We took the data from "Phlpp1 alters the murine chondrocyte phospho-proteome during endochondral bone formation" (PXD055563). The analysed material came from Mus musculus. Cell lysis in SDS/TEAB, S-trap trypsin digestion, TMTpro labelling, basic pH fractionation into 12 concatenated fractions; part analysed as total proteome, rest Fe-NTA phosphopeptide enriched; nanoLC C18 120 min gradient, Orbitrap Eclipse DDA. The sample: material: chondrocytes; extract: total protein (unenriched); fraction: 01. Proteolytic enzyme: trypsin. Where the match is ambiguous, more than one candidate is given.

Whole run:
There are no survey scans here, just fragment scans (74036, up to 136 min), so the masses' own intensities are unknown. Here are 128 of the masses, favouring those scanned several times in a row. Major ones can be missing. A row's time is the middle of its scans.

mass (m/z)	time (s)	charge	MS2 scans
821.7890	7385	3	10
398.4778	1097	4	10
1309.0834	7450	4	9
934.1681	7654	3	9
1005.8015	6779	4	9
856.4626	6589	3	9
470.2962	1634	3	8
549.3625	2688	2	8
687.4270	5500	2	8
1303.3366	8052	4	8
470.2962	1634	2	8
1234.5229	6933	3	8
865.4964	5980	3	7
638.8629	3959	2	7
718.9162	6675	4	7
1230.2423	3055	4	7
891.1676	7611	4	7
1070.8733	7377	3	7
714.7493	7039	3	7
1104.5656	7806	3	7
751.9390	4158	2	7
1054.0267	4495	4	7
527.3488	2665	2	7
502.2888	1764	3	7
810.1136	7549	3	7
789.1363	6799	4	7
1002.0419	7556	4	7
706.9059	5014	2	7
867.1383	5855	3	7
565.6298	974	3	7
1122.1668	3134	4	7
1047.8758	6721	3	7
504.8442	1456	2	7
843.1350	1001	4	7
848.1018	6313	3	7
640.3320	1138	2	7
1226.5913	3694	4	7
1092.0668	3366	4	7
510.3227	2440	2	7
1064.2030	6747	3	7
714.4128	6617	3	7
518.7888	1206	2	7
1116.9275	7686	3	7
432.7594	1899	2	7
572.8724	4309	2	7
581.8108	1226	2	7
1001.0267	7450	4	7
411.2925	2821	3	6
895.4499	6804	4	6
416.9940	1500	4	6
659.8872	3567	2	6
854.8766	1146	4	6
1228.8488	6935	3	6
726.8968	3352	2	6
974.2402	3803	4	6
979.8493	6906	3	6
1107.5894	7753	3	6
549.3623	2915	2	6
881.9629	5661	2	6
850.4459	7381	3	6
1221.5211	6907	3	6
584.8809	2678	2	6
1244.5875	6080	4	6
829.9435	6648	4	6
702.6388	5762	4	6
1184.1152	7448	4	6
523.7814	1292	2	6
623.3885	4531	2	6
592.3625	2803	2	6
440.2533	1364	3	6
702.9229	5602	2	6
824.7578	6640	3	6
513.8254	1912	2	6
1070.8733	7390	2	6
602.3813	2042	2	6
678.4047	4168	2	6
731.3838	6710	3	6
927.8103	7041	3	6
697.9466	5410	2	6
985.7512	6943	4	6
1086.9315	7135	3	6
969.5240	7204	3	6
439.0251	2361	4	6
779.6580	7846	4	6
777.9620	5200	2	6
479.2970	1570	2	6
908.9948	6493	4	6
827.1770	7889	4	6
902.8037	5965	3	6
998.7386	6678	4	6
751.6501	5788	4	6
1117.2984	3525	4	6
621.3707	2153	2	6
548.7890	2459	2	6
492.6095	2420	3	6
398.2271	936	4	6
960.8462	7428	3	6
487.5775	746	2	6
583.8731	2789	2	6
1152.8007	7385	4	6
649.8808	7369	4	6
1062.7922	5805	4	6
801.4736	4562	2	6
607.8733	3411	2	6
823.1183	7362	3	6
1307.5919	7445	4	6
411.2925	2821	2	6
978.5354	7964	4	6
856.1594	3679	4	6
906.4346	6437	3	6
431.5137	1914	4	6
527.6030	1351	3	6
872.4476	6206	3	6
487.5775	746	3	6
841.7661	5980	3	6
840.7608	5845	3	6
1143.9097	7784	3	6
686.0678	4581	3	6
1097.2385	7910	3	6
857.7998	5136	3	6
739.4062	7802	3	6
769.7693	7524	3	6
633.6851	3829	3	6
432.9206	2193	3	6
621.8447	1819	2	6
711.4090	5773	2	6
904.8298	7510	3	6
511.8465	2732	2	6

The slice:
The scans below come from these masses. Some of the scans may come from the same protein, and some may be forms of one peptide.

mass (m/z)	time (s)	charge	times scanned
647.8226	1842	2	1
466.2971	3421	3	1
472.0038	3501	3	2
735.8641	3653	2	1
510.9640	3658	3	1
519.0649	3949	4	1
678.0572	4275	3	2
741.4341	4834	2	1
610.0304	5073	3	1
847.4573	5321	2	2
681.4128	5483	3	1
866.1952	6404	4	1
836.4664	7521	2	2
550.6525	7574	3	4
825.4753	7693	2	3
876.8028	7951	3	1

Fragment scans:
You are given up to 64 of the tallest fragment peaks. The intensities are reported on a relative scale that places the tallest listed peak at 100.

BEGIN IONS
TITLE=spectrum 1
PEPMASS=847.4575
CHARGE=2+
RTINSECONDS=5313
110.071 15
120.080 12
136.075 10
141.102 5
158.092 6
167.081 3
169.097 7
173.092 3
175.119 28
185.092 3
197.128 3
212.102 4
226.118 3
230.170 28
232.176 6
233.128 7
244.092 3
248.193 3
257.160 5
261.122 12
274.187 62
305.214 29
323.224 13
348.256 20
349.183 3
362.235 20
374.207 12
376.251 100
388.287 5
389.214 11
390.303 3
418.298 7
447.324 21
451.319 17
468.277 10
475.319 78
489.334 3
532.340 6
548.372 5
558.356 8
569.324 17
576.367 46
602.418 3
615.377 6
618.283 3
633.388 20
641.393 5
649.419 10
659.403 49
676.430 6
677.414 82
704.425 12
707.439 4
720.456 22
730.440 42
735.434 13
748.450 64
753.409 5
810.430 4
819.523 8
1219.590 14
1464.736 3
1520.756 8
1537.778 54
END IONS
Fragment matches: y1 175.12; y2 274.19; y3 389.21; y10 1219.59; b1 362.24; b2 475.32; b4 735.43; y1-NH3 158.09; y2-NH3 257.16; a2 447.32; a4 707.44; int LPY 374.21; imm. Y 136.08; tag ion 305.21
Sequence: (tmtpro)-GLPYLVNEDDVR (0.99)
Protein: RNA-binding protein 12B-A (Rbm12b1, Q80YR9) (or a close relative)

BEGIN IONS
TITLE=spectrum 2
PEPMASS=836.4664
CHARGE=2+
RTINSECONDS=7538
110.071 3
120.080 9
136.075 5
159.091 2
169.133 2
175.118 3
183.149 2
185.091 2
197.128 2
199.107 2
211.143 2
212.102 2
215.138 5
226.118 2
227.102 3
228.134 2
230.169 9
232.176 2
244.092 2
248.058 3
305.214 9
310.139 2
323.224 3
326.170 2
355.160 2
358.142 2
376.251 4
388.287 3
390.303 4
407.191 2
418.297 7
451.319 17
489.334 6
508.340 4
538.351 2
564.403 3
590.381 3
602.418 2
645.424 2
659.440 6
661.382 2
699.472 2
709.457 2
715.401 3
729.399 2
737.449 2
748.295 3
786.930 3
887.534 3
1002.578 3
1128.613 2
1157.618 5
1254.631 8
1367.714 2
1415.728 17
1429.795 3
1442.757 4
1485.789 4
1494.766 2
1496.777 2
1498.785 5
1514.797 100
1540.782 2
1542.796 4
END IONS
Fragment matches: no assignments
Sequence: unknown

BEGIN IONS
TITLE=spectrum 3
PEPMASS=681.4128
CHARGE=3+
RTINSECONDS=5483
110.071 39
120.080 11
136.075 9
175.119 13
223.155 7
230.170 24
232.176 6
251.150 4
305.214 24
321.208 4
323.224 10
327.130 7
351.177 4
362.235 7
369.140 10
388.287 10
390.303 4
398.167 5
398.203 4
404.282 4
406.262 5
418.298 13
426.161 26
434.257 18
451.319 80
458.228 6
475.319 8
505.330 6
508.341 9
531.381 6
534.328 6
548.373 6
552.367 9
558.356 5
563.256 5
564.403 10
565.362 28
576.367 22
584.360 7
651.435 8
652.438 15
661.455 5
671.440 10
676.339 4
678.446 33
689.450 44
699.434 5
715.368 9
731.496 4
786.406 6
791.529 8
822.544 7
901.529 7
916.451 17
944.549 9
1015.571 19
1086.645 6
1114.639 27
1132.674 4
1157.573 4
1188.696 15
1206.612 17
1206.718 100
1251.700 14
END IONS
Fragment matches: y1 451.32; y2 508.34; y3 565.36; y4 678.45; y5 791.53; b1 362.24; b2 475.32; b3 576.37; b4 689.45; b6 901.53; b8 1015.57; b9 1114.64; b10 1251.70; y8-NH3²⁺ 534.33; b3-H2O 558.36; b4-H2O 671.44; a3 548.37; a4 661.46; a9 1086.65; int HI-CO 223.16; int HI 251.15; int PDGG 327.13; int GGVH 351.18; int PDGGVH 563.26; imm. H 110.07; tag ion 305.21
Sequence: (tmtpro)-GLTIPDGGVHIIGGK(tmtpro) (0.99)
Protein: RNA-binding protein 12B-A (Rbm12b1, Q80YR9) (or a close relative)
Likely co-fragmented peptide: (tmtpro)-GHTDAEIEAIFTK(tmtpro) (3+), giving y2 552.37; y3 699.43; b4 715.37; b5 786.41; b8 1157.57

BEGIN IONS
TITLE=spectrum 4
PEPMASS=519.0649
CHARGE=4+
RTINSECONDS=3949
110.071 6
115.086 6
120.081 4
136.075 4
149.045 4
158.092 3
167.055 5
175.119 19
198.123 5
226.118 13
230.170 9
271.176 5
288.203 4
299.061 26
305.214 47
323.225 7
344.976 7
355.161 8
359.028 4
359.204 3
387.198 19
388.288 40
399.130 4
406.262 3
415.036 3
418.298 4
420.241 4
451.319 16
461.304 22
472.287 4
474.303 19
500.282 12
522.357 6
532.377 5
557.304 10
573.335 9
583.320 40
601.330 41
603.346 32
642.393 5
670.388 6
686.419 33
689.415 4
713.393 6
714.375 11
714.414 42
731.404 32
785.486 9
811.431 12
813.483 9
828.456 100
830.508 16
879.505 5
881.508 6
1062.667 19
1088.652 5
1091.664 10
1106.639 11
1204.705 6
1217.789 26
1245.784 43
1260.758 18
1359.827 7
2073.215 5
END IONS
Fragment matches: y1 175.12; y2 288.20; y4 474.30; y5 603.35; y6 731.40; y7 828.46; y8 1260.76; y9 1359.83; b3 387.20; b4 500.28; b5 601.33; b6 714.41; b7 813.48; b8 1245.78; y1-NH3 158.09; y2-NH3 271.18; y6-H2O 713.39; y6-NH3 714.38; y7-NH3 811.43; b5-H2O 583.32; a3 359.20; a4 472.29; a5 573.34; a6 686.42; a7 785.49; a8 1217.79; int PQ-CO 198.12; int PQ 226.12; int PQE 355.16; int VK(tmtpro) 532.38; tag ion 305.21
Sequence: RTEITIVK(tmtpro)PQESVLR (0.99)
Protein: Septin-9 (Septin9, Q80UG5)

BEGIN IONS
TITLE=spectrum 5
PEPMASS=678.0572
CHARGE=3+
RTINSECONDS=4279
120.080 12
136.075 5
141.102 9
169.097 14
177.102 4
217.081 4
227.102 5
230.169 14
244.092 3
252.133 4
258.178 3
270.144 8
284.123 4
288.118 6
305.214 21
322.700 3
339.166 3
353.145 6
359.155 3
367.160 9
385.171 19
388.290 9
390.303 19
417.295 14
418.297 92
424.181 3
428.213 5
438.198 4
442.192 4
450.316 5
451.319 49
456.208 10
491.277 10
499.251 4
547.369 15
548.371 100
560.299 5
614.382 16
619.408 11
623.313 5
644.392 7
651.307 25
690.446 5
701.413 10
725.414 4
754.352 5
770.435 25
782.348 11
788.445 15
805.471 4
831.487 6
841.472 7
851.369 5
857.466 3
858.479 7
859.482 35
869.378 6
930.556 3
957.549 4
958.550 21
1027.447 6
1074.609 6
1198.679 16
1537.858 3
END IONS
Fragment matches: y1 451.32; y2 548.37; y3 619.41; y4 690.45; y5 805.47; y8 1074.61; b1 418.30; b3 644.39; b4 701.41; b5 788.45; b6 859.48; b7 958.55; b5-H2O 770.44; b6-H2O 841.47; a1 390.30; a6 831.49; a7 930.56; int PA-CO 141.10; int PA 169.10; int TD 217.08; int PE 227.10; int PAT-H2O 252.13; int PAT 270.14; int PEG 284.12; int ATD 288.12; int ATDA 359.16; int PATD 385.17; int PEGSA 442.19; int PATDA 456.21; tag ion 305.21
Sequence: (tmtpro)-IPEGSAVPATDAAPK(tmtpro) (0.99)
Protein: Septin-9 (Septin9, Q80UG5)

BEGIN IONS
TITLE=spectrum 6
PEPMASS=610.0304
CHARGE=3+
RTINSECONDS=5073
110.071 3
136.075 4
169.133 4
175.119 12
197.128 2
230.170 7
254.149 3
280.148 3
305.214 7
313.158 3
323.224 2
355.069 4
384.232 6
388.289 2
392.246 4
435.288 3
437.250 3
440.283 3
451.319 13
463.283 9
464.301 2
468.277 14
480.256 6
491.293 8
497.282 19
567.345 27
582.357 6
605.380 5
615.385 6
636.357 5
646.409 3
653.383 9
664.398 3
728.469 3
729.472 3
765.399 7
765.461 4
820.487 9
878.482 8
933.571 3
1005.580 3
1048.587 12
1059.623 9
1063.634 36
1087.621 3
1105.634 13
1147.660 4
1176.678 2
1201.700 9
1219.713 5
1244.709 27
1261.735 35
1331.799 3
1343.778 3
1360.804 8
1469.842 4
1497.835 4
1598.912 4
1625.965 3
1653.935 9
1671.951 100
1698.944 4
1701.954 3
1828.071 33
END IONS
Fragment matches: y1 175.12; y4 497.28; y5 653.38; y11 1261.74; y12 1360.80; b1 468.28; b2 567.35; b3 664.40; b5 820.49; b6 933.57; b9 1331.80; y4-NH3 480.26; y5-NH3 636.36; y6-NH3 765.40; y7-NH3 878.48; y9-NH3 1048.59; y10-NH3 1147.66; y11-NH3 1244.71; y12-NH3 1343.78; a1 440.28; prec 1828.07; int PVG 254.15; imm. Y 136.08; tag ion 305.21
Sequence: (tmtpro)-YVPVGLLERPPQR (0.99)
Protein: tRNA-dihydrouridine(47) synthase [NAD(P)(+)]-like (Dus3l, Q91XI1)

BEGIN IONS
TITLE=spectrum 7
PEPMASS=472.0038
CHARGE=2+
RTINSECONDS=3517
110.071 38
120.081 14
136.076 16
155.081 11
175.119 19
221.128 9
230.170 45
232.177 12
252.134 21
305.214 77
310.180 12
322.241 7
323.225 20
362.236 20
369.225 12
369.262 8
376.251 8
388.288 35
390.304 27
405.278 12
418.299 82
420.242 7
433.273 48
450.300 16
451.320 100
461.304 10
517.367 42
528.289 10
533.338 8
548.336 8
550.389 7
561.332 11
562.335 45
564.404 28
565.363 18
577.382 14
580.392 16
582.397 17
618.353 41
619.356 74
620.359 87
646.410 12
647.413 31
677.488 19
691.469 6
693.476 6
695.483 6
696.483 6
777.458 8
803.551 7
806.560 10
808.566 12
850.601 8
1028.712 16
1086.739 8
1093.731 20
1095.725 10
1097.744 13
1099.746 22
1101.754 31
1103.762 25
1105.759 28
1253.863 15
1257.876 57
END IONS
Fragment matches: no assignments
Sequence: unassigned

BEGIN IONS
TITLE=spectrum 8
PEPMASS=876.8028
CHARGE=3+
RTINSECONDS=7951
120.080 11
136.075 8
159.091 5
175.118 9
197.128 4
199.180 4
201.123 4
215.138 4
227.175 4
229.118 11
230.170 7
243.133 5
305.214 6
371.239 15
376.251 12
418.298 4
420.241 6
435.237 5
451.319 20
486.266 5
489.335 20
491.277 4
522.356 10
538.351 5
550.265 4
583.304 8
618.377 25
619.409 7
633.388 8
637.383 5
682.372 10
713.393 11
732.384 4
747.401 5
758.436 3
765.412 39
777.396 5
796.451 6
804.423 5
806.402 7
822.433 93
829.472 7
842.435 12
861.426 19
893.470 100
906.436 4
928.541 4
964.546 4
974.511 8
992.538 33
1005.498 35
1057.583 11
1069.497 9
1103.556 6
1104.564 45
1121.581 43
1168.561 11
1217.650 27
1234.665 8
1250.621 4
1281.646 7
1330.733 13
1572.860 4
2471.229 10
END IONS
Fragment matches: y1 175.12; y3 435.24; y4 550.27; y6 777.40; y7 906.44; y8 1069.50; y9 1168.56; y10 1281.65; b1 376.25; b2 489.34; b3 618.38; b4 765.41; b5 822.43; b6 893.47; b7 992.54; b8 1121.58; b9 1234.67; y3-CH4SO 371.24; y4-CH4SO 486.27; y6-CH4SO 713.39; y7-CH4SO 842.44; y8-CH4SO 1005.50; y9-CH4SO 1104.56; y10-CH4SO 1217.65; y11-CH4SO 1330.73; y13-CH4SO 1572.86; b4-H2O 747.40; b5-CH4SO 758.44; b5-H2O 804.42; b6-CH4SO 829.47; b7-CH4SO 928.54; b8-CH4SO 1057.58; a7 964.55; int IL-CO 199.18; int VE-CO 201.12; int LE-CO 215.14; int IL 227.18; int VE 229.12; int LE 243.13; imm. Y 136.08; tag ion 305.21
Sequence: (tmtpro)-ALEM(ox)GAVEILIVYENLDIM(ox)R (0.99)
Protein: Eukaryotic peptide chain release factor subunit 1 (Etf1, Q8BWY3)
Likely co-fragmented peptide: (tmtpro)-DPSQELEFIADILSQDAK(tmtpro) (3+), giving y1 451.32; y2 522.36; y3 637.38; b4 732.38; b5 861.43; b6 974.51; b7 1103.56; b8 1250.62

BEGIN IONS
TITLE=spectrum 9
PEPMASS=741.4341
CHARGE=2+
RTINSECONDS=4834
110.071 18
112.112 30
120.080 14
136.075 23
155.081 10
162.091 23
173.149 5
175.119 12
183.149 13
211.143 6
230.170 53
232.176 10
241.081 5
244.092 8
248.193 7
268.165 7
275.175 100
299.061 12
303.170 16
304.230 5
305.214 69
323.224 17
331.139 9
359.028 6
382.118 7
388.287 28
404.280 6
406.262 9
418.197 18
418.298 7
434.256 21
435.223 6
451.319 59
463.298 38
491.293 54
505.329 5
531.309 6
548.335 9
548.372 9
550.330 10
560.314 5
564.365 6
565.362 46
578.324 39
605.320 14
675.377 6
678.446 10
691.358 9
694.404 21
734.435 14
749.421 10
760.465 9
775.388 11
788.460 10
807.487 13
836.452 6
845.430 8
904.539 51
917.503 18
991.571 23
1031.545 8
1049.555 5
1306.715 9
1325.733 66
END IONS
Fragment matches: y1 451.32; y2 565.36; y3 694.40; y4 807.49; y5 904.54; y6 991.57; b1 491.29; b2 578.32; b3 675.38; b4 788.46; b5 917.50; b6 1031.55; y2-NH3 548.34; b2-H2O 560.31; a1 463.30; a2 550.33; a4 760.47; tag ion 305.21
Sequence: (tmtpro)-WSPLENK(tmtpro) (0.99)
Protein: Actin-related protein 2/3 complex subunit 1A (Arpc1a, Q9R0Q6)

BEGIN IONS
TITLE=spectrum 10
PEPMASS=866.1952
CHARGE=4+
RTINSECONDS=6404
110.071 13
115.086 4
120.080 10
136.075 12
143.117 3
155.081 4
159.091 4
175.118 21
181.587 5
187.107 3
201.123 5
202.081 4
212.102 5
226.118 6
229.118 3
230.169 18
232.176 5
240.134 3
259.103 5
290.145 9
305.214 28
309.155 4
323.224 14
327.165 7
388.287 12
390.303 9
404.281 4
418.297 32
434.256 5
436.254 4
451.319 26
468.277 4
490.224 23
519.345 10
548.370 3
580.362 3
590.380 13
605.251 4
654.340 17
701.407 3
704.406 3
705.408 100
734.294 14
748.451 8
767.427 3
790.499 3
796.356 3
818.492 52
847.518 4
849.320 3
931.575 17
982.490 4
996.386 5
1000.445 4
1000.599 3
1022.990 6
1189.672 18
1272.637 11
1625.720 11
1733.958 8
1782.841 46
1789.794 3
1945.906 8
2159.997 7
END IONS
Fragment matches: y1 175.12; y2 290.15; y4 490.22; y5 605.25; y6 734.29; y7 849.32; y8 996.39; y12 1782.84; y13 1945.91; y14²⁺ 1022.99; y15 2160.00; b1 418.30; b2 519.35; b3 590.38; b4 705.41; b5 818.49; b6 931.58; b9 1189.67; b7-H2O 1000.60; a1 390.30; a5 790.50; int LS 201.12; int SN 202.08; int PQ 226.12; int DL 229.12; int SNG 259.10; imm. F 120.08; imm. Y 136.08; tag ion 305.21
Sequence: (tmtpro)-ITADLLSNGIDVYPQK(tmtpro)EFDEDAEDR (0.99)
Protein: Septin-9 (Septin9, Q80UG5)

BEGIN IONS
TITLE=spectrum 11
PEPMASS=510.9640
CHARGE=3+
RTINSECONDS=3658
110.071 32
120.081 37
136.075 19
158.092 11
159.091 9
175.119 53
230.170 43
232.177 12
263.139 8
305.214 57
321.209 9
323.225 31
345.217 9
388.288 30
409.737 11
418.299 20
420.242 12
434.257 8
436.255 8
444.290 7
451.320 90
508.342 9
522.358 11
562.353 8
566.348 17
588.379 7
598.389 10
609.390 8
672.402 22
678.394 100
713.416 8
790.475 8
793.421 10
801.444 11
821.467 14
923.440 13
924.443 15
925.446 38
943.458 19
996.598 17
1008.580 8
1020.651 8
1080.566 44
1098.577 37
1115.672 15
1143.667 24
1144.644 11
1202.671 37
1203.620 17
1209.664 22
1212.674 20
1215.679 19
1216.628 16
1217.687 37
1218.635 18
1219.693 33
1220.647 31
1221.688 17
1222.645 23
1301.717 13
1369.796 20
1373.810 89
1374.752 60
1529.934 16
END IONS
Fragment matches: y1 451.32; y2 566.35; y3 713.42; b1 418.30; b3²⁺ 345.22; b4²⁺ 409.74; b6 1080.57; b3-NH3 672.40; b4-NH3 801.44; imm. F 120.08; tag ion 305.21
Sequence: (tmtpro)-IRDEFDK(tmtpro) (0.95)
Protein: E3 ubiquitin-protein ligase TRIM35 (Trim35, Q8C006)

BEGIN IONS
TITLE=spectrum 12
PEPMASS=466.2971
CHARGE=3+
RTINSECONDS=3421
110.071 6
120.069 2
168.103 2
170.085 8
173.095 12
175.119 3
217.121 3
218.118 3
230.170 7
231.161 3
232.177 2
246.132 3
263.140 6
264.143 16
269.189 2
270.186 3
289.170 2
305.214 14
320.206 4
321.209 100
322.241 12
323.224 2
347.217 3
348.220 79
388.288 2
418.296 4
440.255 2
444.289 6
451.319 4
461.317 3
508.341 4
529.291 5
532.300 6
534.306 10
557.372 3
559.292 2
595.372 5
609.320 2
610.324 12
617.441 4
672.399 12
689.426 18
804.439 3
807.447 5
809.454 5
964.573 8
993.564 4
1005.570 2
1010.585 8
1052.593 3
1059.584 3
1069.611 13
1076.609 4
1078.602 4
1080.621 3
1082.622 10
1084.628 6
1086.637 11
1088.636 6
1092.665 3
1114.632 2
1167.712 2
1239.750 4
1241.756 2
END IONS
Fragment matches: y1 451.32; y2 508.34; y3 595.37; b1 461.32; b1²⁺ 231.16; b3 689.43; b2-NH3 557.37; b3-NH3 672.40; tag ion 305.21
Sequence: (tmtpro)-RLDISGK(tmtpro) (0.90)
Protein: tRNA-dihydrouridine(47) synthase [NAD(P)(+)]-like (Dus3l, Q91XI1)

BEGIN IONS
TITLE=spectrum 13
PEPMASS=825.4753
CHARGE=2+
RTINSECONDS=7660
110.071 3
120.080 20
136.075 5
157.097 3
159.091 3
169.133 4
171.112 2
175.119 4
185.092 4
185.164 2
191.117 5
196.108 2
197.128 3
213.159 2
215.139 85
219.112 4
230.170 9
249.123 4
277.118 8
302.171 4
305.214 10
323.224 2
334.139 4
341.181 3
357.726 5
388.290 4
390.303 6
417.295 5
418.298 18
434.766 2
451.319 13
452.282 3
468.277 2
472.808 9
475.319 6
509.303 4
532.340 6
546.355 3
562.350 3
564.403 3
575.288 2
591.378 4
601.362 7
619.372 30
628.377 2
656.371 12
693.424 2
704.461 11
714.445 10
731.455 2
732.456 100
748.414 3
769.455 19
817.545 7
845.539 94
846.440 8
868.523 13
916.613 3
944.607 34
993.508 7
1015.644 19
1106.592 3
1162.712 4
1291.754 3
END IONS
Fragment matches: y2 215.14; y3 302.17; b1 418.30; b2 475.32; b3 532.34; b4 619.37; b5 732.46; b6 845.54; b7 944.61; b8 1015.64; b9 1162.71; b10 1291.75; y2-H2O 197.13; y4-H2O 341.18; b4-H2O 601.36; b5-H2O 714.45; a1 390.30; a4 591.38; a5 704.46; a6 817.55; a7 916.61; int SP-CO 157.10; int VA 171.11; int SP 185.09; int IV-CO 185.16; int AF-CO 191.12; int IV 213.16; int AF 219.11; int FE-CO 249.12; int FE 277.12; int FEG 334.14; imm. F 120.08; tag ion 305.21
Sequence: (tmtpro)-LGGSLIVAFEGSPV (0.99)
Protein: Destrin (Dstn, Q9R0P5)

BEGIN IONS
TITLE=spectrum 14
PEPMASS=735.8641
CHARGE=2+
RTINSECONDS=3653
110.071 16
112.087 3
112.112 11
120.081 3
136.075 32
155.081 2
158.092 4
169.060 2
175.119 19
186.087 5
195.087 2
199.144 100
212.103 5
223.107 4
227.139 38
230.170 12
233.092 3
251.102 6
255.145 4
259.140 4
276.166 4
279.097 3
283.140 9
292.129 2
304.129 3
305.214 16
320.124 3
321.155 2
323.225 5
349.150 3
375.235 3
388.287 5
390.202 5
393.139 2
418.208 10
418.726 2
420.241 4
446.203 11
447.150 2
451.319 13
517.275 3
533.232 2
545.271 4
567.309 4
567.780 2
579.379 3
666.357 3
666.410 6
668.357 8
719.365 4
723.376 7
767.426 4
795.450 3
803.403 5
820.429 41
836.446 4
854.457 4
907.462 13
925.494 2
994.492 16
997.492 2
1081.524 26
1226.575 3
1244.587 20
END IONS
Fragment matches: no assignments
Sequence: no peptide assigned
Some peaks fit a peptide that may have been co-isolated: (tmtpro)-DFTVSAM(ox)HGDMDQK(tmtpro) (3+), giving y1 451.32; b2 567.31; y2 579.38; b3 668.36; b4 767.43; b5 854.46; b6 925.49; y6 997.49

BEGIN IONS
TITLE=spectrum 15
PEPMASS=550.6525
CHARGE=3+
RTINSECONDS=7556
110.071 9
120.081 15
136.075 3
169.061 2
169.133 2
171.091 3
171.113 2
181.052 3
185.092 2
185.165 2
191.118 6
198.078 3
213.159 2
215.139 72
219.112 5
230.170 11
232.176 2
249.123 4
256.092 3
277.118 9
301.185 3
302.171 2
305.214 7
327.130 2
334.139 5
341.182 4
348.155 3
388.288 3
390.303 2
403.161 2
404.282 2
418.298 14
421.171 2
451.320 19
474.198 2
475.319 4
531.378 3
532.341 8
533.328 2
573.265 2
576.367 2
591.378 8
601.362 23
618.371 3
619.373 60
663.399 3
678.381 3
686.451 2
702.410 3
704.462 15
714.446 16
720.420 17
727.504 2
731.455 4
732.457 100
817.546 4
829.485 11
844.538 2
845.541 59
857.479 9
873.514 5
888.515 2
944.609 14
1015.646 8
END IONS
Same neutral mass as scan 13, at another charge, but 2 min earlier. Recurring here: that scan's b3, b4, b5, b6, b7, b8, y2 and y3.
Fragment matches: y2 215.14; y3 302.17; b1 418.30; b2 475.32; b3 532.34; b4 619.37; b5 732.46; b6 845.54; b7 944.61; b8 1015.65; y4-H2O 341.18; b4-H2O 601.36; b5-H2O 714.45; a1 390.30; a4 591.38; a5 704.46; a6 817.55; int VA 171.11; int SP 185.09; int IV-CO 185.17; int AF-CO 191.12; int IV 213.16; int AF 219.11; int FE-CO 249.12; int FE 277.12; int FEG 334.14; int AFE 348.16; int FEGS 421.17; imm. F 120.08; tag ion 305.21
Sequence: (tmtpro)-LGGSLIVAFEGSPV (0.99)
Protein: Destrin (Dstn, Q9R0P5)

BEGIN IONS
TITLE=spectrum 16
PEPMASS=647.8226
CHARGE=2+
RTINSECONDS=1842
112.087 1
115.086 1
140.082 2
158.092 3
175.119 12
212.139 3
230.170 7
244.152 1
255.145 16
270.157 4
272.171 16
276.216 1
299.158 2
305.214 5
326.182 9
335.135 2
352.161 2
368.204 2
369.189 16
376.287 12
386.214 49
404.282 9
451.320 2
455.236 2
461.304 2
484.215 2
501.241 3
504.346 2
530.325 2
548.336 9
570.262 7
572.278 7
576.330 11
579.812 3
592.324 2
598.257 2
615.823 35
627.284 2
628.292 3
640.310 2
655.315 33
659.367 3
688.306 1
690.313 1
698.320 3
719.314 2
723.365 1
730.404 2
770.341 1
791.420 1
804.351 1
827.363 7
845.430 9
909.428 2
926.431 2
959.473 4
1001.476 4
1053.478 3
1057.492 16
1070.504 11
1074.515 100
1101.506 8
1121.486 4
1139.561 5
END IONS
Fragment matches: y1 175.12; y2 272.17; y3 386.21; y4 501.24; y5 572.28; y6 719.31; b1 404.28; b2 461.30; b3 576.33; b4 723.37; b6 909.43; y1-NH3 158.09; y2-NH3 255.15; y3-H2O 368.20; y3-NH3 369.19; y4-NH3 484.22; y6-CH4SO 655.32; y7-CH4SO 770.34; y8-CH4SO 827.36; b4-CH4SO 659.37; b5-CH4SO 730.40; b6-CH4SO 845.43; b7-CH4SO 959.47; a1 376.29; a3 548.34; prec-CH4SO²⁺ 615.82; imm. R-NH3 112.09; tag ion 305.21
Sequence: (tmtpro)-VGDM(ox)ADNPR (0.99)
Protein: Septin-9 (Septin9, Q80UG5)

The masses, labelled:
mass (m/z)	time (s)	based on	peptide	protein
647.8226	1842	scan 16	(tmtpro)-VGDM(ox)ADNPR	Septin9
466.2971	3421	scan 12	(tmtpro)-RLDISGK(tmtpro)	Dus3l
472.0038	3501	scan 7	unlabelled	-
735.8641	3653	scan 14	unlabelled	-
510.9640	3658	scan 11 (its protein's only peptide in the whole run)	(tmtpro)-IRDEFDK(tmtpro)	Trim35 (rests on one peptide)
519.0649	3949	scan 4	RTEITIVK(tmtpro)PQESVLR	Septin9
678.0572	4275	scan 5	(tmtpro)-IPEGSAVPATDAAPK(tmtpro)	Septin9
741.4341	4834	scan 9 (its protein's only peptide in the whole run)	(tmtpro)-WSPLENK(tmtpro)	Arpc1a (rests on one peptide)
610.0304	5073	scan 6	(tmtpro)-YVPVGLLERPPQR	Dus3l
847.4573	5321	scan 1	(tmtpro)-GLPYLVNEDDVR	Rbm12b1 (or a close relative)
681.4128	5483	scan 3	(tmtpro)-GLTIPDGGVHIIGGK(tmtpro)	Rbm12b1 (or a close relative)
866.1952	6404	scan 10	(tmtpro)-ITADLLSNGIDVYPQK(tmtpro)EFDEDAEDR	Septin9
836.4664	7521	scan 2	unlabelled	-
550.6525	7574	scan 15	(tmtpro)-LGGSLIVAFEGSPV	Dstn
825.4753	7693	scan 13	(tmtpro)-LGGSLIVAFEGSPV	Dstn
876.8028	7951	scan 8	(tmtpro)-ALEM(ox)GAVEILIVYENLDIM(ox)R	Etf1

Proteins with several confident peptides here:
- Scans 1 and 3: 2 peptides of RNA-binding protein 12B-A (Rbm12b1, Q80YR9). These scans cover residues 25-39 and 160-171 of its 836 residues. Each could also come from a close relative.
- Scans 4, 5, 10 and 16: 4 peptides of Septin-9 (Septin9, Q80UG5). These scans cover residues 150-164, 173-187, 247-255 and 459-483 of its 583 residues.
- Scans 6 and 12: 2 peptides of tRNA-dihydrouridine(47) synthase [NAD(P)(+)]-like (Dus3l, Q91XI1). These scans cover residues 287-293 and 572-584 of its 637 residues.